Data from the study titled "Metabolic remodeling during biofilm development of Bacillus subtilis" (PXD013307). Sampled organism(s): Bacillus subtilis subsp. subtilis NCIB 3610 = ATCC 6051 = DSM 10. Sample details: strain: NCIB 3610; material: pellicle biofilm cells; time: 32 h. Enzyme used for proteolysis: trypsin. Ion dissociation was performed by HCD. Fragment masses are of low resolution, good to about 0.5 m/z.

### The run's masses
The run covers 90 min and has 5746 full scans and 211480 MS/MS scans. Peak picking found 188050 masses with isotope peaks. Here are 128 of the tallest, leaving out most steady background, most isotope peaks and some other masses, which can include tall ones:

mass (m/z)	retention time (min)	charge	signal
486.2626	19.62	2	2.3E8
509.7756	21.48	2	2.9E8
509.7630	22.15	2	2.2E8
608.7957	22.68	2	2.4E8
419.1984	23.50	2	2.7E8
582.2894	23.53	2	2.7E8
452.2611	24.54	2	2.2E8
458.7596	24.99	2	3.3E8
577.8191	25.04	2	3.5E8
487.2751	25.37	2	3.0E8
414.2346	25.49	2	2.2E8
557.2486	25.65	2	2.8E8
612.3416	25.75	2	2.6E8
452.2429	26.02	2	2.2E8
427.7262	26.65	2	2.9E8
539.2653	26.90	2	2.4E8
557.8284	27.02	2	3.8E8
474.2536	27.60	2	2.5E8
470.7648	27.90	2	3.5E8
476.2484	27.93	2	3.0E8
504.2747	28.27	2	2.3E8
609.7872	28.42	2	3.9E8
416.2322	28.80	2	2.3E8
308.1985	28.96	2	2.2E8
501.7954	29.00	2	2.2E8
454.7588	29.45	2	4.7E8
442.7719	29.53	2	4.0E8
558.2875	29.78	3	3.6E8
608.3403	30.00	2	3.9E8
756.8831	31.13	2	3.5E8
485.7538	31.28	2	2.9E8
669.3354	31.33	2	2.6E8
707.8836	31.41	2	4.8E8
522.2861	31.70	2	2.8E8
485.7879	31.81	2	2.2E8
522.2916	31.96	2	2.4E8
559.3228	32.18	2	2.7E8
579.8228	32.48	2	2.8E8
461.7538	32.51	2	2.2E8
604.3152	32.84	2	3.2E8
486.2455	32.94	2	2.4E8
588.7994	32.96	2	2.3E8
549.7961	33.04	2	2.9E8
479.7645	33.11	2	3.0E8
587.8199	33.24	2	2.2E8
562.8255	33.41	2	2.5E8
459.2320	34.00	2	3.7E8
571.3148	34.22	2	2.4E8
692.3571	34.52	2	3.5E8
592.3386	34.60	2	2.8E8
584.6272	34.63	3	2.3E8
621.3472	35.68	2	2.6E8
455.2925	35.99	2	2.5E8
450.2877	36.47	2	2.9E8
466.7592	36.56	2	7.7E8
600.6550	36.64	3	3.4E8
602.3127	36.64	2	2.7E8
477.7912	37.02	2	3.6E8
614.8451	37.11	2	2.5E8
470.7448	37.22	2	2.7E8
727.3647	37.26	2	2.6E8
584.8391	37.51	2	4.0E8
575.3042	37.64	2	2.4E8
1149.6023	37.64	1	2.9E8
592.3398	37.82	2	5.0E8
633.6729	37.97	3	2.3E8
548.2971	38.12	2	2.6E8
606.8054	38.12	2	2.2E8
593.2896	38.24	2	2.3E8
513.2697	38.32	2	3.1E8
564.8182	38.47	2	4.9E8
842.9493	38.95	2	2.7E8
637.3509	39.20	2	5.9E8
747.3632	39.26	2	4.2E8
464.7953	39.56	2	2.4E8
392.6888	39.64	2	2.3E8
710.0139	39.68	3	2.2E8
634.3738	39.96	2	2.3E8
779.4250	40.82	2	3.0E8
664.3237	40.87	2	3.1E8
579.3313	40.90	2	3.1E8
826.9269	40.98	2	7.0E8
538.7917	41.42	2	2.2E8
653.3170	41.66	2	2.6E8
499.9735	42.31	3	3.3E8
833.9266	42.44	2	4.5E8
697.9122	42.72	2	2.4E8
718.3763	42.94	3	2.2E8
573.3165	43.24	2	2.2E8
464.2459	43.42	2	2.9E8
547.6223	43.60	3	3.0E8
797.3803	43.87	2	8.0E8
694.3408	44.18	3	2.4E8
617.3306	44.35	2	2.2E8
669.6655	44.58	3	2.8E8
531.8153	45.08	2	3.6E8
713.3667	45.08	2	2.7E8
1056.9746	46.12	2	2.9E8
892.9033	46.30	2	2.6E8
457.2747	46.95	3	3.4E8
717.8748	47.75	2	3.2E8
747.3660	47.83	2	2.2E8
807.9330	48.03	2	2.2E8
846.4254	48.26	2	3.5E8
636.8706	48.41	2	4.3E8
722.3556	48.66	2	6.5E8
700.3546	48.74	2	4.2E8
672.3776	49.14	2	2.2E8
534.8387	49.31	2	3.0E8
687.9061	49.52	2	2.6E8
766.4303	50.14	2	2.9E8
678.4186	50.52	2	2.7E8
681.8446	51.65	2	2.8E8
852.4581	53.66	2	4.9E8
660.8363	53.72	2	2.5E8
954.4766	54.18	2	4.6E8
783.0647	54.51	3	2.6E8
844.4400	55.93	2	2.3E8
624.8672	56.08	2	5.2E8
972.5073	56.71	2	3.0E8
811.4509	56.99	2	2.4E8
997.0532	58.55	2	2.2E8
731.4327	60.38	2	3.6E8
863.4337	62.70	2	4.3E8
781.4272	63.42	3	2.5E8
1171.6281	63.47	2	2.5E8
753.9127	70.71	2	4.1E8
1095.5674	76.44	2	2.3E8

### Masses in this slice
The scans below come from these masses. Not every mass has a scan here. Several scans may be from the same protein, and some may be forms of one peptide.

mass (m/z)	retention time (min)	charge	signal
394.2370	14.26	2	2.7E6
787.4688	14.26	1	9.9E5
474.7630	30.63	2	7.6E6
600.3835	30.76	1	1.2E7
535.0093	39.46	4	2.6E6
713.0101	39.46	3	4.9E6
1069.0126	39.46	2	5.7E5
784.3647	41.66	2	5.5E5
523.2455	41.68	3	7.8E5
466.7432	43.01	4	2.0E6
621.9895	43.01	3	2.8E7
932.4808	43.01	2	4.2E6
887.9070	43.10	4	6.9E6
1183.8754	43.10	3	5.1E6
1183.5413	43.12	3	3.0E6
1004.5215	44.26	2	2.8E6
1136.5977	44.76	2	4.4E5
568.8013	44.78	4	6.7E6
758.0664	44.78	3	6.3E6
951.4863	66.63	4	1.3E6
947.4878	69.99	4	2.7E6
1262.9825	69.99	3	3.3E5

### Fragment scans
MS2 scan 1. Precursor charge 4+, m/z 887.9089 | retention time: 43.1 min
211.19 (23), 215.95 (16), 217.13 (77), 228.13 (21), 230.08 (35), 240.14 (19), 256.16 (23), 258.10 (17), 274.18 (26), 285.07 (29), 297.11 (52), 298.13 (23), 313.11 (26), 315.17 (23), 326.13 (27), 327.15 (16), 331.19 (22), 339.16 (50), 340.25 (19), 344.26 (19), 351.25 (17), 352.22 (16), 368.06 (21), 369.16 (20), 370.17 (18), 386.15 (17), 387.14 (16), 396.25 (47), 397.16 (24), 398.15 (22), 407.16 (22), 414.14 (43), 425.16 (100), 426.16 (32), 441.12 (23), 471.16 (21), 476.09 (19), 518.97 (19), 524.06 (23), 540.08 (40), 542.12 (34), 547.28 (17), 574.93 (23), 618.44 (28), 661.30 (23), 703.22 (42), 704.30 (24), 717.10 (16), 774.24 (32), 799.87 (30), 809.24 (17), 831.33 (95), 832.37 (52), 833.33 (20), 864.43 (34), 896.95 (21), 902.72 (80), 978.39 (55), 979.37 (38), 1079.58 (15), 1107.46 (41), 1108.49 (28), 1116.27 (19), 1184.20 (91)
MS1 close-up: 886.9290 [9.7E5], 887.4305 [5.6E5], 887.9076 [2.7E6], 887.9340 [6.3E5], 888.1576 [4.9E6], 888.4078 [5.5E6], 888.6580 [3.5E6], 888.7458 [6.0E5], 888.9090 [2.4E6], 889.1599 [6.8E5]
Assignment: TDGGTGAVSVPIQHASTFHQSSFEEFGAYDYSR
Posterior probability: 0.90
Interpreted peaks:
211.19 23 n/a
215.95 16 n/a
217.13 77 b2
228.13 21 n/a
230.08 35 n/a
240.14 19 n/a
256.16 23 n/a
258.10 17 n/a
274.18 26 b3
285.07 29 n/a
297.11 52 n/a
298.13 23 n/a
313.11 26 b4-H2O
315.17 23 n/a
326.13 27 n/a
327.15 16 n/a
331.19 22 b4
339.16 50 n/a
340.25 19 n/a
344.26 19 n/a
351.25 17 n/a
352.22 16 n/a
368.06 21 n/a
369.16 20 n/a
370.17 18 n/a
386.15 17 n/a
387.14 16 n/a
396.25 47 n/a
397.16 24 n/a
398.15 22 n/a
407.16 22 y3-H2O
414.14 43 b5-H2O
425.16 100 y3
426.16 32 y3 13C
441.12 23 n/a
471.16 21 b6-H2O
476.09 19 n/a
518.97 19 n/a
524.06 23 n/a
540.08 40 y4
542.12 34 n/a
547.28 17 n/a
574.93 23 n/a
618.44 28 n/a
661.30 23 b14^2
703.22 42 y5
704.30 24 y5 13C
717.10 16 n/a
774.24 32 y6
799.87 30 n/a
809.24 17 n/a
831.33 95 y7
832.37 52 y7 13C
833.33 20 n/a
864.43 34 n/a
896.95 21 n/a
902.72 80 n/a
978.39 55 y8
979.37 38 y8 13C
1079.58 15 y18^2
1107.46 41 y9
1108.49 28 y9 13C
1116.27 19 n/a
1184.20 91 n/a

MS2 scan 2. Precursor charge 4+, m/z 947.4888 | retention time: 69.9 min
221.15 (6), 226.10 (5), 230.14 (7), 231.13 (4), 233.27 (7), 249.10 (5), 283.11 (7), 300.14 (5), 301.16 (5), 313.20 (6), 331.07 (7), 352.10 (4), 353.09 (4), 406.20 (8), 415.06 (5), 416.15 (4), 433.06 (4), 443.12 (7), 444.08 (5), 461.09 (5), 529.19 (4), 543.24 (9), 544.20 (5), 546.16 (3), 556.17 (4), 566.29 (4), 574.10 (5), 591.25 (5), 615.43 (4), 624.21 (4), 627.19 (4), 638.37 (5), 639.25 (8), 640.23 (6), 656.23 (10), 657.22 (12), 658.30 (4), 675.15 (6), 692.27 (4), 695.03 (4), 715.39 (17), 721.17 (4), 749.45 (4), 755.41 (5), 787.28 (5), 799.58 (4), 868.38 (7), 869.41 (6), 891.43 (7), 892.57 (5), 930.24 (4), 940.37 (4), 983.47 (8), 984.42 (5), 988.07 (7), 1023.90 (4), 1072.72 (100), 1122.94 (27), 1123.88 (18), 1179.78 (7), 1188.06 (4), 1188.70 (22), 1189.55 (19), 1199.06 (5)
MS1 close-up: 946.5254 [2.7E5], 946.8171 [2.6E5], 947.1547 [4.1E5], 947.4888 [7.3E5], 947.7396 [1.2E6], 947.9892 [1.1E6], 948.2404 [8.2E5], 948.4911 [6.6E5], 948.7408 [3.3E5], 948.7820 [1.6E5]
Assignment: ENGC[Carbamidomethyl]LTFLDNTFMTPALQRPLDLGVDIVLHSATK
Posterior probability: 0.90
Interpreted peaks:
221.15 6 n/a
226.10 5 n/a
230.14 7 y2-H2O
231.13 4 n/a
233.27 7 n/a
249.10 5 n/a
283.11 7 b3-H2O
300.14 5 n/a
301.16 5 n/a
313.20 6 n/a
331.07 7 n/a
352.10 4 n/a
353.09 4 n/a
406.20 8 y4
415.06 5 n/a
416.15 4 n/a
433.06 4 a4
443.12 7 b4-H2O
444.08 5 n/a
461.09 5 b4
529.19 4 n/a
543.24 9 y5
544.20 5 n/a
546.16 3 a5
556.17 4 b5-H2O
566.29 4 n/a
574.10 5 b5
591.25 5 n/a
615.43 4 n/a
624.21 4 n/a
627.19 4 n/a
638.37 5 y6-H2O
639.25 8 y6-NH3
640.23 6 n/a
656.23 10 y6
657.22 12 b6-H2O
658.30 4 b6-H2O 13C
675.15 6 b6
692.27 4 n/a
695.03 4 n/a
715.39 17 y20^3
721.17 4 n/a
749.45 4 n/a
755.41 5 y7
787.28 5 n/a
799.58 4 n/a
868.38 7 y8
869.41 6 n/a
891.43 7 n/a
892.57 5 n/a
930.24 4 n/a
940.37 4 n/a
983.47 8 y9
984.42 5 y9 13C
988.07 7 y18^2
1023.90 4 n/a
1072.72 100 n/a
1122.94 27 y21^2
1123.88 18 n/a
1179.78 7 n/a
1188.06 4 y22^2
1188.70 22 n/a
1189.55 19 n/a
1199.06 5 n/a

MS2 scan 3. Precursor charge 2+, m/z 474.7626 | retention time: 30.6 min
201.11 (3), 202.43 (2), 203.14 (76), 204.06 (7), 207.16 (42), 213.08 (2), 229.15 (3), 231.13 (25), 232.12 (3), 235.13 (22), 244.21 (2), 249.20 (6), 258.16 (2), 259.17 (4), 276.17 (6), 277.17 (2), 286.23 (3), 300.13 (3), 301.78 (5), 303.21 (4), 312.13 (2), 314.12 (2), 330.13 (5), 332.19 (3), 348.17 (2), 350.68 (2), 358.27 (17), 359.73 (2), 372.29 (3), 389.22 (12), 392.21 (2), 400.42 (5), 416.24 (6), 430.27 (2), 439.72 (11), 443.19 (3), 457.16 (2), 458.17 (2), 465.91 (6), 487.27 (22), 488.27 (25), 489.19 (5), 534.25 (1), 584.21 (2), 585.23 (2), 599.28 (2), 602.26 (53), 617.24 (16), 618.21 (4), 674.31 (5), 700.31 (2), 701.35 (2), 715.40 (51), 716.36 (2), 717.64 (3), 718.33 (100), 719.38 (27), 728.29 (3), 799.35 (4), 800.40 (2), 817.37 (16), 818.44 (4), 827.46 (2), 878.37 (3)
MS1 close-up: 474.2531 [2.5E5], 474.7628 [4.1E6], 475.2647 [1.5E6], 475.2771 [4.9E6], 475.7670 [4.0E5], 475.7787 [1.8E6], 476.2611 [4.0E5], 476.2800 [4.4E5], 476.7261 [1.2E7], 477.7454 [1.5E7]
Assignment: MVTEVLTR
Posterior probability: 0.99
Interpreted peaks:
201.11 3 n/a
202.43 2 n/a
203.14 76 a2
204.06 7 n/a
207.16 42 n/a
213.08 2 b2-H2O
229.15 3 n/a
231.13 25 b2
232.12 3 n/a
235.13 22 n/a
244.21 2 n/a
249.20 6 n/a
258.16 2 y2-H2O
259.17 4 y2-NH3
276.17 6 y2
277.17 2 n/a
286.23 3 n/a
300.13 3 n/a
301.78 5 n/a
303.21 4 n/a
312.13 2 n/a
314.12 2 b3-H2O
330.13 5 n/a
332.19 3 b3
348.17 2 n/a
350.68 2 n/a
358.27 17 n/a
359.73 2 n/a
372.29 3 n/a
389.22 12 y3
392.21 2 n/a
400.42 5 n/a
416.24 6 n/a
430.27 2 n/a
439.72 11 n/a
443.19 3 b4-H2O
457.16 2 n/a
458.17 2 n/a
465.91 6 n/a
487.27 22 n/a
488.27 25 y4
489.19 5 y4 13C
534.25 1 n/a
584.21 2 n/a
585.23 2 n/a
599.28 2 y5-H2O
602.26 53 n/a
617.24 16 y5
618.21 4 y5 13C
674.31 5 n/a
700.31 2 y6-H2O
701.35 2 n/a
715.40 51 n/a
716.36 2 n/a
717.64 3 n/a
718.33 100 y6
719.38 27 y6 13C
728.29 3 n/a
799.35 4 y7-H2O
800.40 2 n/a
817.37 16 y7
818.44 4 y7 13C
827.46 2 n/a
878.37 3 n/a

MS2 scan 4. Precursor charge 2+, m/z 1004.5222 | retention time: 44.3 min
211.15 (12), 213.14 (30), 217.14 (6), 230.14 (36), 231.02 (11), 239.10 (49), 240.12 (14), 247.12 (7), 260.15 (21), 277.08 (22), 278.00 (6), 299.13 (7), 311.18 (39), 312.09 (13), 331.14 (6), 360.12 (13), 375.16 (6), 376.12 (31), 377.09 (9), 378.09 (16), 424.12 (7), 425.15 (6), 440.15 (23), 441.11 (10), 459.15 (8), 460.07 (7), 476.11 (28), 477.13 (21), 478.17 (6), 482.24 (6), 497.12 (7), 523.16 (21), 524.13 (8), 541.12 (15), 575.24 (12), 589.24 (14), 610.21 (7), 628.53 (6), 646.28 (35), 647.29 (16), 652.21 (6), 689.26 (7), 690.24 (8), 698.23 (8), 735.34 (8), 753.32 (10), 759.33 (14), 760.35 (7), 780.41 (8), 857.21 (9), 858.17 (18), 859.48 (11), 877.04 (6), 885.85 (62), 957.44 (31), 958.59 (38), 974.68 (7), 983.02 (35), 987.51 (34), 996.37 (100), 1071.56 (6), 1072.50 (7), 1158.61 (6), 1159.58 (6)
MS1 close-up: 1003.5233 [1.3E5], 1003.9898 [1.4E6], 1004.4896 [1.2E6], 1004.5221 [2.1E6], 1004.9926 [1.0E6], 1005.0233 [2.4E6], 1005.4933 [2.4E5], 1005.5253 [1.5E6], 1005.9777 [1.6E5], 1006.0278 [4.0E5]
Assignment: VIYM[Oxidation]ETPSNPTLGITDIK
Posterior probability: 0.99
Interpreted peaks:
211.15 12 n/a
213.14 30 b2
217.14 6 n/a
230.14 36 n/a
231.02 11 n/a
239.10 49 n/a
240.12 14 n/a
247.12 7 n/a
260.15 21 y2
277.08 22 n/a
278.00 6 n/a
299.13 7 n/a
311.18 39 n/a
312.09 13 n/a
331.14 6 n/a
360.12 13 n/a
375.16 6 y3
376.12 31 b3
377.09 9 b3 13C
378.09 16 n/a
424.12 7 n/a
425.15 6 n/a
440.15 23 n/a
441.11 10 n/a
459.15 8 y4-NH3
460.07 7 n/a
476.11 28 y4
477.13 21 n/a
478.17 6 n/a
482.24 6 n/a
497.12 7 n/a
523.16 21 b4
524.13 8 b4 13C
541.12 15 n/a
575.24 12 n/a
589.24 14 y5
610.21 7 n/a
628.53 6 n/a
646.28 35 y6
647.29 16 y6 13C
652.21 6 b5
689.26 7 n/a
690.24 8 n/a
698.23 8 n/a
735.34 8 b6-H2O
753.32 10 b6
759.33 14 y7
760.35 7 y7 13C
780.41 8 n/a
857.21 9 n/a
858.17 18 n/a
859.48 11 n/a
877.04 6 n/a
885.85 62 n/a
957.44 31 y9
958.59 38 n/a
974.68 7 n/a
983.02 35 n/a
987.51 34 n/a
996.37 100 parent-NH3^2
1071.56 6 y10
1072.50 7 n/a
1158.61 6 y11
1159.58 6 n/a

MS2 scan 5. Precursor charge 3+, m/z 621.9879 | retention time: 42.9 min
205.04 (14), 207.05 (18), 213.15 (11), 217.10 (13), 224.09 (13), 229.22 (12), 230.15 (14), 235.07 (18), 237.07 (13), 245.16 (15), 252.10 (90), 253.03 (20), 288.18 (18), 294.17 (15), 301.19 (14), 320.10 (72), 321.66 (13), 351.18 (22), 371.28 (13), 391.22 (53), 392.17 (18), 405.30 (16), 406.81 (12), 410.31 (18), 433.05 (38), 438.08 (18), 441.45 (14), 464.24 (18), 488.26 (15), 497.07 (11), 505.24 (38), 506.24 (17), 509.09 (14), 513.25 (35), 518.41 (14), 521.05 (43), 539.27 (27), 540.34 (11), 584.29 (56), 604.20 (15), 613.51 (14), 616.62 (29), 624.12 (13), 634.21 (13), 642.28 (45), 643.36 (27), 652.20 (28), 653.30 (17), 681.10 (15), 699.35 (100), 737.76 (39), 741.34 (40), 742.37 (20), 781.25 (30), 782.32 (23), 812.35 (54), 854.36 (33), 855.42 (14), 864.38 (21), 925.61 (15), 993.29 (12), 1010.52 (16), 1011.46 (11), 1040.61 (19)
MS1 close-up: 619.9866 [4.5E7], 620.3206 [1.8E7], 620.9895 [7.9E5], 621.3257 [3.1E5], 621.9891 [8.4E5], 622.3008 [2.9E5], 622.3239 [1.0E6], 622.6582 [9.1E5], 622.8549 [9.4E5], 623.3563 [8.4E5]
Assignment: HNWTLETQLVHNPFK
Posterior probability: 0.99
Interpreted peaks:
205.04 14 n/a
207.05 18 n/a
213.15 11 n/a
217.10 13 n/a
224.09 13 a2
229.22 12 n/a
230.15 14 n/a
235.07 18 b2-NH3
237.07 13 n/a
245.16 15 n/a
252.10 90 b2
253.03 20 n/a
288.18 18 n/a
294.17 15 y2
301.19 14 n/a
320.10 72 n/a
321.66 13 y5^2
351.18 22 n/a
371.28 13 y6^2
391.22 53 y3
392.17 18 y3 13C
405.30 16 n/a
406.81 12 n/a
410.31 18 n/a
433.05 38 n/a
438.08 18 b3
441.45 14 n/a
464.24 18 n/a
488.26 15 n/a
497.07 11 n/a
505.24 38 y4
506.24 17 y4 13C
509.09 14 n/a
513.25 35 n/a
518.41 14 n/a
521.05 43 n/a
539.27 27 b4
540.34 11 b4 13C
584.29 56 n/a
604.20 15 n/a
613.51 14 n/a
616.62 29 n/a
624.12 13 n/a
634.21 13 n/a
642.28 45 y5
643.36 27 n/a
652.20 28 b5
653.30 17 n/a
681.10 15 n/a
699.35 100 n/a
737.76 39 b12^2
741.34 40 y6
742.37 20 y6 13C
781.25 30 b6
782.32 23 n/a
812.35 54 n/a
854.36 33 y7
855.42 14 y7 13C
864.38 21 b7-H2O or y14^2
925.61 15 n/a
993.29 12 n/a
1010.52 16 b8
1011.46 11 b8 13C
1040.61 19 n/a

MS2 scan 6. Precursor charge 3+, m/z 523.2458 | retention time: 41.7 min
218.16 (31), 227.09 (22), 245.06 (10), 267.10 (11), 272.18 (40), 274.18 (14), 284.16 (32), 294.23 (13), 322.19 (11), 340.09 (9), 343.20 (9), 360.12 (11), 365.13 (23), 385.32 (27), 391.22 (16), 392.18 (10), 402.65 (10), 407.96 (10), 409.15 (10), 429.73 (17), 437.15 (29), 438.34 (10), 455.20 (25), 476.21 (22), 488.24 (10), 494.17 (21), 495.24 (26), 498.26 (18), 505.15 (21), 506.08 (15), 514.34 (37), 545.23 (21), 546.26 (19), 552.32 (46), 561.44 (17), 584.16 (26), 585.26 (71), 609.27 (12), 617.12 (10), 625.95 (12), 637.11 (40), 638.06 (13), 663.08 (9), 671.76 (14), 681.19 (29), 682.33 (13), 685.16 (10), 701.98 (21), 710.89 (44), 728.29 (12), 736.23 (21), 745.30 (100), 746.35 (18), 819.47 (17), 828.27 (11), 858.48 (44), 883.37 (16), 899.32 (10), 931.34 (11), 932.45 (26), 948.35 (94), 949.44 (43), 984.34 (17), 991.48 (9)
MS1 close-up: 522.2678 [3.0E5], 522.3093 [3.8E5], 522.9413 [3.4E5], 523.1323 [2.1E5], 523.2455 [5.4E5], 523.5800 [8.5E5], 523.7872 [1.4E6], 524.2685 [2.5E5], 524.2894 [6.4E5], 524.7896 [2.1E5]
Assignment: FGIEHTFVDMTDR
Posterior probability: 0.99
Interpreted peaks:
218.16 31 n/a
227.09 22 n/a
245.06 10 n/a
267.10 11 n/a
272.18 40 n/a
274.18 14 n/a
284.16 32 n/a
294.23 13 n/a
322.19 11 n/a
340.09 9 n/a
343.20 9 b6^2
360.12 11 n/a
365.13 23 n/a
385.32 27 n/a
391.22 16 y3
392.18 10 n/a
402.65 10 n/a
407.96 10 n/a
409.15 10 n/a
429.73 17 n/a
437.15 29 n/a
438.34 10 n/a
455.20 25 n/a
476.21 22 n/a
488.24 10 n/a
494.17 21 n/a
495.24 26 n/a
498.26 18 n/a
505.15 21 y4-NH3
506.08 15 n/a
514.34 37 n/a
545.23 21 n/a
546.26 19 n/a
552.32 46 n/a
561.44 17 y9^2
584.16 26 b5
585.26 71 n/a
609.27 12 n/a
617.12 10 n/a
625.95 12 y10^2
637.11 40 y5
638.06 13 y5 13C
663.08 9 n/a
671.76 14 n/a
681.19 29 n/a
682.33 13 n/a
685.16 10 b6
701.98 21 n/a
710.89 44 y12^2
728.29 12 n/a
736.23 21 y6
745.30 100 n/a
746.35 18 n/a
819.47 17 n/a
828.27 11 n/a
858.48 44 n/a
883.37 16 y7
899.32 10 n/a
931.34 11 b8
932.45 26 n/a
948.35 94 n/a
949.44 43 n/a
984.34 17 y8
991.48 9 n/a

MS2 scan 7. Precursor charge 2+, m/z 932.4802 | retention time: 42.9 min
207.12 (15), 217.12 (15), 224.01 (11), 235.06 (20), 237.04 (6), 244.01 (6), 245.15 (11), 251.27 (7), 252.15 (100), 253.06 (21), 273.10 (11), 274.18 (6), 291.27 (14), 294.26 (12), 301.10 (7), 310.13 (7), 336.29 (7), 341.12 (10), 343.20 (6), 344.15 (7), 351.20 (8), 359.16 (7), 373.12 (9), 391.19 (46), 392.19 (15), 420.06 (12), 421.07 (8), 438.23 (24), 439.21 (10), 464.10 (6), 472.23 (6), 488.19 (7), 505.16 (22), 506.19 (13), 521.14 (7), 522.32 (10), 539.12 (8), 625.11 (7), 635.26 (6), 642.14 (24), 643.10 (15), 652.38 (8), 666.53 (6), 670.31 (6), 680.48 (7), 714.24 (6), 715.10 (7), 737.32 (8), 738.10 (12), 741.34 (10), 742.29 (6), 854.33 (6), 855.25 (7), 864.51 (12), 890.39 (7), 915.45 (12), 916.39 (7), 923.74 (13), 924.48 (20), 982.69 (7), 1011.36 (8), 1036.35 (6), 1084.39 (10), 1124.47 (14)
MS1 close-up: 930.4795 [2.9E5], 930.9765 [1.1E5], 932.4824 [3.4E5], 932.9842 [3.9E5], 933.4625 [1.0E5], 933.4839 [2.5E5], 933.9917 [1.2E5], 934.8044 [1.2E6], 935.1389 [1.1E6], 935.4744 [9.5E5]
The same neutral mass as scan 5, at another charge and at about the same time. The peaks in common include that scan's b4, b5, b12^2, y2, y3, y4, y5 and y6.
Assignment: HNWTLETQLVHNPFK
Posterior probability: 0.99
Interpreted peaks:
207.12 15 n/a
217.12 15 n/a
224.01 11 a2
235.06 20 b2-NH3
237.04 6 n/a
244.01 6 n/a
245.15 11 n/a
251.27 7 n/a
252.15 100 b2
253.06 21 n/a
273.10 11 n/a
274.18 6 n/a
291.27 14 n/a
294.26 12 y2
301.10 7 n/a
310.13 7 n/a
336.29 7 n/a
341.12 10 n/a
343.20 6 n/a
344.15 7 n/a
351.20 8 n/a
359.16 7 n/a
373.12 9 y3-H2O
391.19 46 y3
392.19 15 y3 13C
420.06 12 b3-H2O
421.07 8 n/a
438.23 24 b3
439.21 10 n/a
464.10 6 n/a
472.23 6 n/a
488.19 7 y4-NH3
505.16 22 y4
506.19 13 n/a
521.14 7 b4-H2O
522.32 10 b4-NH3
539.12 8 b4
625.11 7 n/a
635.26 6 b5-NH3
642.14 24 y5
643.10 15 n/a
652.38 8 b5
666.53 6 n/a
670.31 6 n/a
680.48 7 n/a
714.24 6 n/a
715.10 7 n/a
737.32 8 b12^2
738.10 12 n/a
741.34 10 y6
742.29 6 n/a
854.33 6 n/a
855.25 7 n/a
864.51 12 n/a
890.39 7 n/a
915.45 12 n/a
916.39 7 n/a
923.74 13 parent-H2O^2
924.48 20 n/a
982.69 7 y8
1011.36 8 n/a
1036.35 6 n/a
1084.39 10 n/a
1124.47 14 n/a

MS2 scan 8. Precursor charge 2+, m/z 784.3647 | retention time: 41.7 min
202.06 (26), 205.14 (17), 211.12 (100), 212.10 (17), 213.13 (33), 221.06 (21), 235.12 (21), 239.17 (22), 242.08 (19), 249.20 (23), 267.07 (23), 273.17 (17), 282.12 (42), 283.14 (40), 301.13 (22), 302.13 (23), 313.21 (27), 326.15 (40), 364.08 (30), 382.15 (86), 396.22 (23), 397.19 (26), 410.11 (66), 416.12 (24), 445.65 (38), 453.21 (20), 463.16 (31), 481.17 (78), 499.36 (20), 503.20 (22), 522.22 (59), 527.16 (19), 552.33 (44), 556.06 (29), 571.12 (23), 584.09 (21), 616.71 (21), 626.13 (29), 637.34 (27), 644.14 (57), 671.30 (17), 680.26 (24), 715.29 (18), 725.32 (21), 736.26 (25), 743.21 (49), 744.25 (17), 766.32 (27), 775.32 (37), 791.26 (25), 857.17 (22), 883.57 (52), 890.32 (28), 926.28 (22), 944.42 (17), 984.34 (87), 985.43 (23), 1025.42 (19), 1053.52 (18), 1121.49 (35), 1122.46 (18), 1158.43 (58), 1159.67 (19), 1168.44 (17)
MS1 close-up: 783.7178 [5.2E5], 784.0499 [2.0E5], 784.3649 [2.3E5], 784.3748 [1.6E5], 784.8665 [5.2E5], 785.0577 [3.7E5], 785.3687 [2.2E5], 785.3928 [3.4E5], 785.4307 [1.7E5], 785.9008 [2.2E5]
Same neutral mass as scan 6, at another charge and at about the same time. The peaks in common include scan 6's b5, y5, y6, y7 and y8.
Assignment: FGIEHTFVDMTDR
Posterior probability: 0.99
Interpreted peaks:
202.06 26 n/a
205.14 17 b2
211.12 100 n/a
212.10 17 n/a
213.13 33 n/a
221.06 21 n/a
235.12 21 n/a
239.17 22 n/a
242.08 19 n/a
249.20 23 n/a
267.07 23 n/a
273.17 17 y2-NH3
282.12 42 n/a
283.14 40 n/a
301.13 22 n/a
302.13 23 n/a
313.21 27 n/a
326.15 40 n/a
364.08 30 n/a
382.15 86 n/a
396.22 23 n/a
397.19 26 n/a
410.11 66 n/a
416.12 24 n/a
445.65 38 n/a
453.21 20 n/a
463.16 31 n/a
481.17 78 n/a
499.36 20 n/a
503.20 22 n/a
522.22 59 y4
527.16 19 n/a
552.33 44 n/a
556.06 29 n/a
571.12 23 n/a
584.09 21 b5
616.71 21 n/a
626.13 29 n/a
637.34 27 y5
644.14 57 n/a
671.30 17 n/a
680.26 24 n/a
715.29 18 n/a
725.32 21 n/a
736.26 25 y6
743.21 49 n/a
744.25 17 n/a
766.32 27 n/a
775.32 37 parent-H2O^2
791.26 25 n/a
857.17 22 n/a
883.57 52 y7
890.32 28 n/a
926.28 22 n/a
944.42 17 n/a
984.34 87 y8
985.43 23 y8 13C
1025.42 19 n/a
1053.52 18 n/a
1121.49 35 y9
1122.46 18 y9 13C
1158.43 58 n/a
1159.67 19 n/a
1168.44 17 n/a

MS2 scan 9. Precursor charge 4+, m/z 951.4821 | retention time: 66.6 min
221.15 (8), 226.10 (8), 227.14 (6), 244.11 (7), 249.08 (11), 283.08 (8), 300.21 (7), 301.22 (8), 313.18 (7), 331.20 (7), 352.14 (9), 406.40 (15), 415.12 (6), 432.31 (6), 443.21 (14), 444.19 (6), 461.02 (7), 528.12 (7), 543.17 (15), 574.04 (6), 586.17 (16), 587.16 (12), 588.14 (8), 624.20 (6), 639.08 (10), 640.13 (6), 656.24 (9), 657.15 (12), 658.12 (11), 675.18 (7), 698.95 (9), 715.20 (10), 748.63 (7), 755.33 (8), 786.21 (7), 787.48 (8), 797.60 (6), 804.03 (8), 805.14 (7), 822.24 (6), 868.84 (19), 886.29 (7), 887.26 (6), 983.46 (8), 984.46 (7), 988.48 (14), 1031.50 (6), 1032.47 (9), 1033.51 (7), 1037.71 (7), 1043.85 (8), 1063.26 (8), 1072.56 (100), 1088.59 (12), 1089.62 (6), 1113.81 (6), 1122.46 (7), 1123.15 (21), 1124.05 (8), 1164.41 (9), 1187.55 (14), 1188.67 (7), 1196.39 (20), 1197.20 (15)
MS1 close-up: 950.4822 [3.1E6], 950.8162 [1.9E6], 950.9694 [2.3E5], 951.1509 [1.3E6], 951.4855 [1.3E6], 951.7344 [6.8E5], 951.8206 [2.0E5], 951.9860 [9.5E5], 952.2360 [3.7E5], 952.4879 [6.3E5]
Relative to scan 2, the neutral mass is about 15.97 Da heavier. Shared peaks include scan 2's b5, b6, y4, y5, y6, y7, y9 and y20^3. Shifted by that mass, divided by the ion's charge: scan 2's y22^2 to 1196.39.
Assignment: ENGC[Carbamidomethyl]LTFLDNTFM[Oxidation]TPALQRPLDLGVDIVLHSATK
Posterior probability: 0.99
Interpreted peaks:
221.15 8 n/a
226.10 8 b2-H2O
227.14 6 n/a
244.11 7 b2
249.08 11 n/a
283.08 8 b3-H2O
300.21 7 n/a
301.22 8 n/a
313.18 7 n/a
331.20 7 n/a
352.14 9 n/a
406.40 15 y4
415.12 6 n/a
432.31 6 n/a
443.21 14 n/a
444.19 6 n/a
461.02 7 b4
528.12 7 n/a
543.17 15 y5
574.04 6 b5
586.17 16 n/a
587.16 12 n/a
588.14 8 n/a
624.20 6 n/a
639.08 10 n/a
640.13 6 n/a
656.24 9 y6
657.15 12 b6-H2O
658.12 11 n/a
675.18 7 b6
698.95 9 n/a
715.20 10 y20^3
748.63 7 n/a
755.33 8 y7
786.21 7 n/a
787.48 8 n/a
797.60 6 n/a
804.03 8 n/a
805.14 7 n/a
822.24 6 b7
868.84 19 n/a
886.29 7 n/a
887.26 6 n/a
983.46 8 y9
984.46 7 n/a
988.48 14 y18^2 or y27-H2O^3
1031.50 6 n/a
1032.47 9 b9-H2O
1033.51 7 b9-H2O 13C
1037.71 7 n/a
1043.85 8 n/a
1063.26 8 y20-H2O^2
1072.56 100 y20^2
1088.59 12 n/a
1089.62 6 n/a
1113.81 6 n/a
1122.46 7 n/a
1123.15 21 n/a
1124.05 8 n/a
1164.41 9 b10
1187.55 14 n/a
1188.67 7 n/a
1196.39 20 y22^2
1197.20 15 n/a

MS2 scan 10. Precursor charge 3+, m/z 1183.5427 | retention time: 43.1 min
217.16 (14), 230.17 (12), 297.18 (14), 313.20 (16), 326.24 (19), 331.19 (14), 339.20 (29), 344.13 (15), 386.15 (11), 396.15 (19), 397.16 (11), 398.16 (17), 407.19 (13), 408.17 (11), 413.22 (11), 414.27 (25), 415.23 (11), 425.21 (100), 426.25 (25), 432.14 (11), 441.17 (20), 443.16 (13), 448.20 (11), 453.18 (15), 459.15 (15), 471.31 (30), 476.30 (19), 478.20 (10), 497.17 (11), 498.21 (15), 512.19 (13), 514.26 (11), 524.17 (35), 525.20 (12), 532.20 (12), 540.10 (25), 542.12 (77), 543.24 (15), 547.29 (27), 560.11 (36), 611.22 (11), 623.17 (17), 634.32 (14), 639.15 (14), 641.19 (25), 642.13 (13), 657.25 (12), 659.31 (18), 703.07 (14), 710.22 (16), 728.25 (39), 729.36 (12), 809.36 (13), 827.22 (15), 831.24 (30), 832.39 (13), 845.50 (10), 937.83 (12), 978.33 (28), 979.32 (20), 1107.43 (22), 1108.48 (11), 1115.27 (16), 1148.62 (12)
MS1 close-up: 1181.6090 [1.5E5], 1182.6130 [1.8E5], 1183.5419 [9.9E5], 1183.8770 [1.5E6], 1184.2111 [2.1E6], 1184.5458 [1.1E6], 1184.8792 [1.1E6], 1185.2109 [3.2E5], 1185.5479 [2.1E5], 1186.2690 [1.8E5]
Same neutral mass as scan 1, at another charge and at about the same time. Recurring here: scan 1's y3, y4, y5, y7, y8 and y9.
Assignment: TDGGTGAVSVPIQHASTFHQSSFEEFGAYDYSR
Posterior probability: 0.90
Interpreted peaks:
217.16 14 n/a
230.17 12 n/a
297.18 14 n/a
313.20 16 n/a
326.24 19 n/a
331.19 14 n/a
339.20 29 n/a
344.13 15 n/a
386.15 11 n/a
396.15 19 n/a
397.16 11 n/a
398.16 17 n/a
407.19 13 n/a
408.17 11 n/a
413.22 11 n/a
414.27 25 n/a
415.23 11 n/a
425.21 100 y3
426.25 25 y3 13C
432.14 11 b5
441.17 20 n/a
443.16 13 n/a
448.20 11 n/a
453.18 15 n/a
459.15 15 n/a
471.31 30 n/a
476.30 19 n/a
478.20 10 n/a
497.17 11 n/a
498.21 15 n/a
512.19 13 n/a
514.26 11 n/a
524.17 35 n/a
525.20 12 n/a
532.20 12 n/a
540.10 25 y4
542.12 77 b7-H2O
543.24 15 b7-H2O 13C
547.29 27 n/a
560.11 36 b7
611.22 11 n/a
623.17 17 n/a
634.32 14 n/a
639.15 14 n/a
641.19 25 b8-H2O
642.13 13 b8-H2O 13C
657.25 12 n/a
659.31 18 n/a
703.07 14 y5
710.22 16 n/a
728.25 39 b9-H2O
729.36 12 b9-H2O 13C
809.36 13 n/a
827.22 15 n/a
831.24 30 y7
832.39 13 y7 13C
845.50 10 n/a
937.83 12 n/a
978.33 28 y8
979.32 20 y8 13C
1107.43 22 y9
1108.48 11 y9 13C
1115.27 16 n/a
1148.62 12 n/a

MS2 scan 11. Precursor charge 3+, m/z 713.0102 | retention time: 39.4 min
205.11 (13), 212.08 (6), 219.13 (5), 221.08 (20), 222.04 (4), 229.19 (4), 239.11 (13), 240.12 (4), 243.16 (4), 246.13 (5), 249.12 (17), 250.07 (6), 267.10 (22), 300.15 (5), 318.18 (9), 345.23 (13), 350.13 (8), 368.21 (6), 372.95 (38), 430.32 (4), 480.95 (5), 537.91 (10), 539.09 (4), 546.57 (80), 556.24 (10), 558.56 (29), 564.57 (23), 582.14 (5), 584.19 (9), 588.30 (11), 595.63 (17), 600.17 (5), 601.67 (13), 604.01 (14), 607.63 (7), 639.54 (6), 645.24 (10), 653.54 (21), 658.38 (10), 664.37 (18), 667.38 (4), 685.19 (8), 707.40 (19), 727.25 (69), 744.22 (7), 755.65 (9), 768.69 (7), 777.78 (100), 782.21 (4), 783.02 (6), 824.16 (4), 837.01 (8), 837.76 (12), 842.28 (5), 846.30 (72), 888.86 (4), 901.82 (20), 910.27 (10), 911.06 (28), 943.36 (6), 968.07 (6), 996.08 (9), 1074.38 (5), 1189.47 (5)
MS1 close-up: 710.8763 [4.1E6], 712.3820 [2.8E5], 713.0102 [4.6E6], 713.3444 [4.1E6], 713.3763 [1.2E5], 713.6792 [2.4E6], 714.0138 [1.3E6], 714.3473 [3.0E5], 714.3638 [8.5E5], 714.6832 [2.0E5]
Relative to scan 6, the neutral mass is about 569.29 Da heavier. Recurring here: scan 6's b5 and b6. Shifted by that mass, divided by the ion's charge: that scan's y9^2 to 846.30 (y14^2 here), y10^2 to 910.27 (y15^2 here).
Assignment: FGIEHTFVDMTDRNEVAR
Posterior probability: 0.99
Interpreted peaks:
205.11 13 b2
212.08 6 n/a
219.13 5 n/a
221.08 20 n/a
222.04 4 n/a
229.19 4 y2-NH3
239.11 13 n/a
240.12 4 n/a
243.16 4 n/a
246.13 5 y2
249.12 17 n/a
250.07 6 n/a
267.10 22 n/a
300.15 5 b3-H2O
318.18 9 b3
345.23 13 y3
350.13 8 n/a
368.21 6 n/a
372.95 38 y6^2
430.32 4 n/a
480.95 5 y8^2
537.91 10 n/a
539.09 4 n/a
546.57 80 y9^2
556.24 10 a5
558.56 29 n/a
564.57 23 y14^3
582.14 5 n/a
584.19 9 b5
588.30 11 y5
595.63 17 n/a
600.17 5 n/a
601.67 13 n/a
604.01 14 y10^2
607.63 7 n/a
639.54 6 n/a
645.24 10 y16^3
653.54 21 y11^2
658.38 10 n/a
664.37 18 y17^3
667.38 4 b6-H2O
685.19 8 b6
707.40 19 parent-H2O^3
727.25 69 y12^2
744.22 7 y6
755.65 9 n/a
768.69 7 n/a
777.78 100 y13^2
782.21 4 n/a
783.02 6 n/a
824.16 4 n/a
837.01 8 y14-H2O^2
837.76 12 n/a
842.28 5 n/a
846.30 72 y14^2
888.86 4 n/a
901.82 20 n/a
910.27 10 y15^2
911.06 28 n/a
943.36 6 n/a
968.07 6 n/a
996.08 9 n/a
1074.38 5 n/a
1189.47 5 n/a

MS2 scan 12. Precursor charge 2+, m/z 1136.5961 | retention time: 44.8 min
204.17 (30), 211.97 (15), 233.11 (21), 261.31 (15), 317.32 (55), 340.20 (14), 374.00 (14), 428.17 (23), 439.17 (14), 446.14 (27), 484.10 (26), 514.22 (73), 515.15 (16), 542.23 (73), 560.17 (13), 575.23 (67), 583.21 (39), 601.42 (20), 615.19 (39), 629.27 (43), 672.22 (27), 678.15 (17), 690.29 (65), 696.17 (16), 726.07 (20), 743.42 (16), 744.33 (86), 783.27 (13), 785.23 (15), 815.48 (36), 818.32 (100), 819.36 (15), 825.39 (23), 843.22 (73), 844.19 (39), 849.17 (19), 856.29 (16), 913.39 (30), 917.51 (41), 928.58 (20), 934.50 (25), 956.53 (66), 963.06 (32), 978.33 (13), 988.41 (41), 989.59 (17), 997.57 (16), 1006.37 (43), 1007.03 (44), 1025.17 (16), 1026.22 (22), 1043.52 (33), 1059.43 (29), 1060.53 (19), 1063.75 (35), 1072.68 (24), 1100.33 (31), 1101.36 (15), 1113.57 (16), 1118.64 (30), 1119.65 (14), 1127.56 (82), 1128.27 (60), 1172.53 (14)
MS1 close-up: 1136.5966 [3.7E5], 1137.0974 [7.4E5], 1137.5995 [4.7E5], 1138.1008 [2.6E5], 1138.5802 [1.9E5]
Assignment: FLSGHSDVLSGLAAVKDEELGK
Posterior probability: 0.99
Interpreted peaks:
204.17 30 y2
211.97 15 n/a
233.11 21 a2
261.31 15 b2
317.32 55 y3
340.20 14 n/a
374.00 14 n/a
428.17 23 y4-H2O
439.17 14 n/a
446.14 27 y4
484.10 26 n/a
514.22 73 n/a
515.15 16 n/a
542.23 73 b5
560.17 13 n/a
575.23 67 y5
583.21 39 n/a
601.42 20 a6
615.19 39 y12^2
629.27 43 b6
672.22 27 y6-H2O
678.15 17 n/a
690.29 65 y6
696.17 16 n/a
726.07 20 n/a
743.42 16 n/a
744.33 86 b7
783.27 13 n/a
785.23 15 n/a
815.48 36 n/a
818.32 100 y7
819.36 15 y7 13C
825.39 23 b8-H2O
843.22 73 b8
844.19 39 b8 13C
849.17 19 n/a
856.29 16 n/a
913.39 30 n/a
917.51 41 y8
928.58 20 a9
934.50 25 y18^2
956.53 66 b9
963.06 32 y19^2
978.33 13 n/a
988.41 41 y9
989.59 17 y9 13C
997.57 16 n/a
1006.37 43 y20^2
1007.03 44 n/a
1025.17 16 n/a
1026.22 22 n/a
1043.52 33 b10
1059.43 29 y10
1060.53 19 y10 13C
1063.75 35 n/a
1072.68 24 n/a
1100.33 31 b11
1101.36 15 b11 13C
1113.57 16 n/a
1118.64 30 n/a
1119.65 14 n/a
1127.56 82 parent-H2O^2
1128.27 60 n/a
1172.53 14 y11

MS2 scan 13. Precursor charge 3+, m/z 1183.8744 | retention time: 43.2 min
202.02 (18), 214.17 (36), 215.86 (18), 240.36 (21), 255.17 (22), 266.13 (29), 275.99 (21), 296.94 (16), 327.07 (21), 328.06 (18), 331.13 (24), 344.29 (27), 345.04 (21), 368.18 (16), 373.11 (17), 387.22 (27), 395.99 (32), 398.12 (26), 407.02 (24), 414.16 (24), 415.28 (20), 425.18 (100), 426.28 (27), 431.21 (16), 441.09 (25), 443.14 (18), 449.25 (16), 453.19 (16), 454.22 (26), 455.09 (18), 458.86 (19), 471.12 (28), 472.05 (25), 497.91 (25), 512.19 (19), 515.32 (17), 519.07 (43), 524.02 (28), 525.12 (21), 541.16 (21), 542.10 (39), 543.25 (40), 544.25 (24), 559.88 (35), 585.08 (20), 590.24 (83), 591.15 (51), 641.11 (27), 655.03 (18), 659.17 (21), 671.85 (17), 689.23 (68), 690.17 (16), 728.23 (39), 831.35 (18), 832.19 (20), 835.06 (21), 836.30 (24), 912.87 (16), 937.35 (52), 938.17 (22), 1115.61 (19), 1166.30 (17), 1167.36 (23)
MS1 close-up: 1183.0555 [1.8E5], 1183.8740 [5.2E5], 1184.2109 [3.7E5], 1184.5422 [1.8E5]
Assignment: TDGGTGAVSVPIQHASTFHQSSFEEFGAYDYSR with an M+1 precursor
Posterior probability: 0.20
Other contenders: TDGGTGAVSVPIQHASTFHQ[Deamidated]SSFEEFGAYDYSR, probability 0.10
Interpreted peaks for the first candidate:
202.02 18 n/a
214.17 36 n/a
215.86 18 n/a
240.36 21 n/a
255.17 22 n/a
266.13 29 n/a
275.99 21 n/a
296.94 16 n/a
327.07 21 n/a
328.06 18 n/a
331.13 24 b4
344.29 27 n/a
345.04 21 n/a
368.18 16 n/a
373.11 17 n/a
387.22 27 n/a
395.99 32 n/a
398.12 26 n/a
407.02 24 n/a
414.16 24 b5-H2O
415.28 20 n/a
425.18 100 y3
426.28 27 y3 13C
431.21 16 n/a
441.09 25 n/a
443.14 18 n/a
449.25 16 n/a
453.19 16 n/a
454.22 26 n/a
455.09 18 n/a
458.86 19 n/a
471.12 28 b6-H2O
472.05 25 n/a
497.91 25 n/a
512.19 19 n/a
515.32 17 n/a
519.07 43 n/a
524.02 28 n/a
525.12 21 n/a
541.16 21 n/a
542.10 39 n/a
543.25 40 n/a
544.25 24 n/a
559.88 35 n/a
585.08 20 n/a
590.24 83 n/a
591.15 51 n/a
641.11 27 n/a
655.03 18 n/a
659.17 21 b8
671.85 17 n/a
689.23 68 n/a
690.17 16 n/a
728.23 39 b9-H2O
831.35 18 y7
832.19 20 y21^3
835.06 21 n/a
836.30 24 n/a
912.87 16 n/a
937.35 52 n/a
938.17 22 n/a
1115.61 19 n/a
1166.30 17 n/a
1167.36 23 n/a

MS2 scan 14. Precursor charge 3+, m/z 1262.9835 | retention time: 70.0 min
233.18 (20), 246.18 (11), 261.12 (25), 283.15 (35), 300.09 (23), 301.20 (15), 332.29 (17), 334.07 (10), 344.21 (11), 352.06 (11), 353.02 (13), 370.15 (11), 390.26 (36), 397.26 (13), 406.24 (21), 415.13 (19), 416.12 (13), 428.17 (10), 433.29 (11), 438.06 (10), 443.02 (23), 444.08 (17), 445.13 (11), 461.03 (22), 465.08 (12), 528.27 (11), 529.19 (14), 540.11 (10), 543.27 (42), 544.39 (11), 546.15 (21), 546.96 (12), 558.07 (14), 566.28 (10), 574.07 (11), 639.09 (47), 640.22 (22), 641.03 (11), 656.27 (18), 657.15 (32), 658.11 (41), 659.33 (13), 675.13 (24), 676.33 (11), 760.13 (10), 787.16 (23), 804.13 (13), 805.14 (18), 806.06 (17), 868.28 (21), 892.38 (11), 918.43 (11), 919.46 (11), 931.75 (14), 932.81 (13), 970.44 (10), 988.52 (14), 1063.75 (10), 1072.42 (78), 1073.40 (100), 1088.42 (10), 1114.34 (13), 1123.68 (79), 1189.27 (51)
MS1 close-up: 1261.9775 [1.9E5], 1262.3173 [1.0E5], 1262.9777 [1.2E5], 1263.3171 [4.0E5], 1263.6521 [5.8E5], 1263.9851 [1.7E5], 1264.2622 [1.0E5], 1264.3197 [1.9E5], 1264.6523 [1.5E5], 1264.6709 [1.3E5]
Same neutral mass as scan 2, in a different charge state and at about the same time. The peaks in common include that scan's b4, b5, b6, y4, y5, y6 and y8.
Assignment: ENGC[Carbamidomethyl]LTFLDNTFMTPALQRPLDLGVDIVLHSATK
Posterior probability: 0.90
Interpreted peaks:
233.18 20 n/a
246.18 11 n/a
261.12 25 n/a
283.15 35 b3-H2O
300.09 23 n/a
301.20 15 n/a
332.29 17 n/a
334.07 10 n/a
344.21 11 n/a
352.06 11 n/a
353.02 13 n/a
370.15 11 n/a
390.26 36 n/a
397.26 13 n/a
406.24 21 y4
415.13 19 n/a
416.12 13 n/a
428.17 10 n/a
433.29 11 n/a
438.06 10 n/a
443.02 23 b4-H2O
444.08 17 n/a
445.13 11 n/a
461.03 22 b4
465.08 12 n/a
528.27 11 n/a
529.19 14 n/a
540.11 10 n/a
543.27 42 y5
544.39 11 y5 13C
546.15 21 n/a
546.96 12 n/a
558.07 14 n/a
566.28 10 n/a
574.07 11 b5
639.09 47 n/a
640.22 22 n/a
641.03 11 n/a
656.27 18 y6
657.15 32 b6-H2O
658.11 41 b6-NH3
659.33 13 n/a
675.13 24 b6
676.33 11 n/a
760.13 10 n/a
787.16 23 n/a
804.13 13 n/a
805.14 18 b7-NH3
806.06 17 n/a
868.28 21 y8
892.38 11 n/a
918.43 11 n/a
919.46 11 n/a
931.75 14 y17^2
932.81 13 n/a
970.44 10 n/a
988.52 14 n/a
1063.75 10 n/a
1072.42 78 y20^2
1073.40 100 n/a
1088.42 10 n/a
1114.34 13 n/a
1123.68 79 n/a
1189.27 51 n/a

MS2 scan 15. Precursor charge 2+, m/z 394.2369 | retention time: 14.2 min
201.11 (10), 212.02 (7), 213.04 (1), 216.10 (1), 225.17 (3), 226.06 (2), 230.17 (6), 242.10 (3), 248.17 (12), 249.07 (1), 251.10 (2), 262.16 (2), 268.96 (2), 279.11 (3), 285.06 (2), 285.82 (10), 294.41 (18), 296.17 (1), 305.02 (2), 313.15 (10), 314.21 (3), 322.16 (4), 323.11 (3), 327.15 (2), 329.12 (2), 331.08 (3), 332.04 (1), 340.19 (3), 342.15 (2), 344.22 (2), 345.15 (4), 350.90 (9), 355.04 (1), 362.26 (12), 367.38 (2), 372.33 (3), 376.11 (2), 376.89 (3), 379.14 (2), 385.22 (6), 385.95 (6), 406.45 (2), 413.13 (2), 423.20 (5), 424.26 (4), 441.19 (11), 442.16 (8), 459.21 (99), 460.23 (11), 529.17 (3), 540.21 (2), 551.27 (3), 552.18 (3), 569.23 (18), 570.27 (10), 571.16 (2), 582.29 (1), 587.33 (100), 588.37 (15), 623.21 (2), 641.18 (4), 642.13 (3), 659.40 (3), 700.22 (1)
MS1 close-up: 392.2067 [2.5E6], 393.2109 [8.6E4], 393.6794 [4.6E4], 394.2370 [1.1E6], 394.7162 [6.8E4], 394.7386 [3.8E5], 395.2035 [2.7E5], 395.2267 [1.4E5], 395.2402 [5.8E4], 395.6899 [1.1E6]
Assignment: SIKPNTK
Posterior probability: 0.95
Interpreted peaks:
201.11 10 b2
212.02 7 n/a
213.04 1 n/a
216.10 1 n/a
225.17 3 n/a
226.06 2 n/a
230.17 6 n/a
242.10 3 n/a
248.17 12 y2
249.07 1 n/a
251.10 2 n/a
262.16 2 n/a
268.96 2 n/a
279.11 3 n/a
285.06 2 n/a
285.82 10 n/a
294.41 18 y5^2
296.17 1 n/a
305.02 2 n/a
313.15 10 n/a
314.21 3 n/a
322.16 4 n/a
323.11 3 n/a
327.15 2 n/a
329.12 2 b3
331.08 3 n/a
332.04 1 n/a
340.19 3 n/a
342.15 2 n/a
344.22 2 n/a
345.15 4 y3-NH3
350.90 9 y6^2
355.04 1 n/a
362.26 12 y3
367.38 2 n/a
372.33 3 n/a
376.11 2 n/a
376.89 3 n/a
379.14 2 n/a
385.22 6 parent-H2O^2
385.95 6 n/a
406.45 2 n/a
413.13 2 n/a
423.20 5 n/a
424.26 4 n/a
441.19 11 y4-H2O
442.16 8 n/a
459.21 99 y4
460.23 11 y4 13C
529.17 3 n/a
540.21 2 b5
551.27 3 n/a
552.18 3 n/a
569.23 18 y5-H2O
570.27 10 n/a
571.16 2 n/a
582.29 1 n/a
587.33 100 y5
588.37 15 y5 13C
623.21 2 n/a
641.18 4 n/a
642.13 3 n/a
659.40 3 n/a
700.22 1 n/a

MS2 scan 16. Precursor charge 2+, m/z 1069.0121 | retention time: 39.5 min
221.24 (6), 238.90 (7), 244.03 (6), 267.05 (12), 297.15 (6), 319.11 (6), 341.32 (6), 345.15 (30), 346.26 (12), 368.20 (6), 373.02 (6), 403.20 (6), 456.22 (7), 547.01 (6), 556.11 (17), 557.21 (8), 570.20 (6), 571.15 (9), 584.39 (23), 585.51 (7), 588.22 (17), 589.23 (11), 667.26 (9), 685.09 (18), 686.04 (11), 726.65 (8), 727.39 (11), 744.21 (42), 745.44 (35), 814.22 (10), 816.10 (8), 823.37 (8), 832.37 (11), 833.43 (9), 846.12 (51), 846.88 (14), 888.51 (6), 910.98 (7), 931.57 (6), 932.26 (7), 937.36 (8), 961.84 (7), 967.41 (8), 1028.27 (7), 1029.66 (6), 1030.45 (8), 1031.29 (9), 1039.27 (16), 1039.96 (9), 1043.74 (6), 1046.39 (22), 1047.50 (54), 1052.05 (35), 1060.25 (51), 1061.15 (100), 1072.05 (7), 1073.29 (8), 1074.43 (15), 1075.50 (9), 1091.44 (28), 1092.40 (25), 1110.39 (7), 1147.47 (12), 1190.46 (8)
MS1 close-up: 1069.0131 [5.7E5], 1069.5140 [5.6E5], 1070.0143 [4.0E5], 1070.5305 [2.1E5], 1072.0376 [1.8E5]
Same neutral mass as scan 11, at another charge and at about the same time. The peaks in common include scan 11's b5, y3, y5, y6 and y14^2.
Assignment: FGIEHTFVDMTDRNEVAR
Posterior probability: 0.99
Interpreted peaks:
221.24 6 n/a
238.90 7 n/a
244.03 6 n/a
267.05 12 n/a
297.15 6 n/a
319.11 6 n/a
341.32 6 n/a
345.15 30 y3
346.26 12 n/a
368.20 6 n/a
373.02 6 n/a
403.20 6 n/a
456.22 7 y4-H2O
547.01 6 n/a
556.11 17 a5
557.21 8 n/a
570.20 6 y5-H2O
571.15 9 y5-NH3
584.39 23 b5
585.51 7 b5 13C
588.22 17 y5
589.23 11 n/a
667.26 9 b6-H2O
685.09 18 n/a
686.04 11 n/a
726.65 8 n/a
727.39 11 n/a
744.21 42 y6
745.44 35 n/a
814.22 10 b7-H2O
816.10 8 n/a
823.37 8 n/a
832.37 11 b7
833.43 9 n/a
846.12 51 y14^2
846.88 14 n/a
888.51 6 n/a
910.98 7 n/a
931.57 6 n/a
932.26 7 n/a
937.36 8 n/a
961.84 7 n/a
967.41 8 n/a
1028.27 7 n/a
1029.66 6 n/a
1030.45 8 n/a
1031.29 9 n/a
1039.27 16 n/a
1039.96 9 n/a
1043.74 6 n/a
1046.39 22 b9
1047.50 54 n/a
1052.05 35 n/a
1060.25 51 parent-H2O^2
1061.15 100 n/a
1072.05 7 n/a
1073.29 8 n/a
1074.43 15 y9-NH3
1075.50 9 y9-NH3 13C
1091.44 28 y9
1092.40 25 y9 13C
1110.39 7 n/a
1147.47 12 n/a
1190.46 8 n/a

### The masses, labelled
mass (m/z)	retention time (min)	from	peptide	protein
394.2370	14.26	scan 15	SIKPNTK	metC
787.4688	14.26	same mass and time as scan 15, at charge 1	SIKPNTK	metC
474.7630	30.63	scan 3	MVTEVLTR	metC
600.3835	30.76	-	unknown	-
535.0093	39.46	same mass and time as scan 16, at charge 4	FGIEHTFVDMTDRNEVAR	metC
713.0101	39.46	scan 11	FGIEHTFVDMTDRNEVAR	metC
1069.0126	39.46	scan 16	FGIEHTFVDMTDRNEVAR	metC
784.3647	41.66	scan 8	FGIEHTFVDMTDR	metC
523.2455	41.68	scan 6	FGIEHTFVDMTDR	metC
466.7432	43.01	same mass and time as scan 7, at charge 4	HNWTLETQLVHNPFK	metC
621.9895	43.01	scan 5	HNWTLETQLVHNPFK	metC
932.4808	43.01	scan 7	HNWTLETQLVHNPFK	metC
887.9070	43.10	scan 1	TDGGTGAVSVPIQHASTFHQSSFEEFGAYDYSR	metC
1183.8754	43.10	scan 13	TDGGTGAVSVPIQHASTFHQSSFEEFGAYDYSR with an M+1 precursor (only a guess)	metC, if the peptide is right
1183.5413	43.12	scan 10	TDGGTGAVSVPIQHASTFHQSSFEEFGAYDYSR	metC
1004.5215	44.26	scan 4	VIYM[Oxidation]ETPSNPTLGITDIK	metC
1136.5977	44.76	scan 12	FLSGHSDVLSGLAAVKDEELGK	metC
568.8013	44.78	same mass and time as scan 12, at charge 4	FLSGHSDVLSGLAAVKDEELGK	metC
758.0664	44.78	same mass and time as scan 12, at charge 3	FLSGHSDVLSGLAAVKDEELGK	metC
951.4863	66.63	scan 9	ENGC[Carbamidomethyl]LTFLDNTFM[Oxidation]TPALQRPLDLGVDIVLHSATK	metC
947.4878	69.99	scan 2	ENGC[Carbamidomethyl]LTFLDNTFMTPALQRPLDLGVDIVLHSATK	metC
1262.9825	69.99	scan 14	ENGC[Carbamidomethyl]LTFLDNTFMTPALQRPLDLGVDIVLHSATK	metC

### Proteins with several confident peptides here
- Scans 1, 2, 3, 4, 5, 6, 7, 8, 9, 10, 11, 12, 14, 15 and 16: 9 peptides of Cystathionine beta-lyase MetC (metC, O31632). These scans cover residues 4-51, 109-159 and 167-222 of its 390 residues. Scan 13 may belong here too.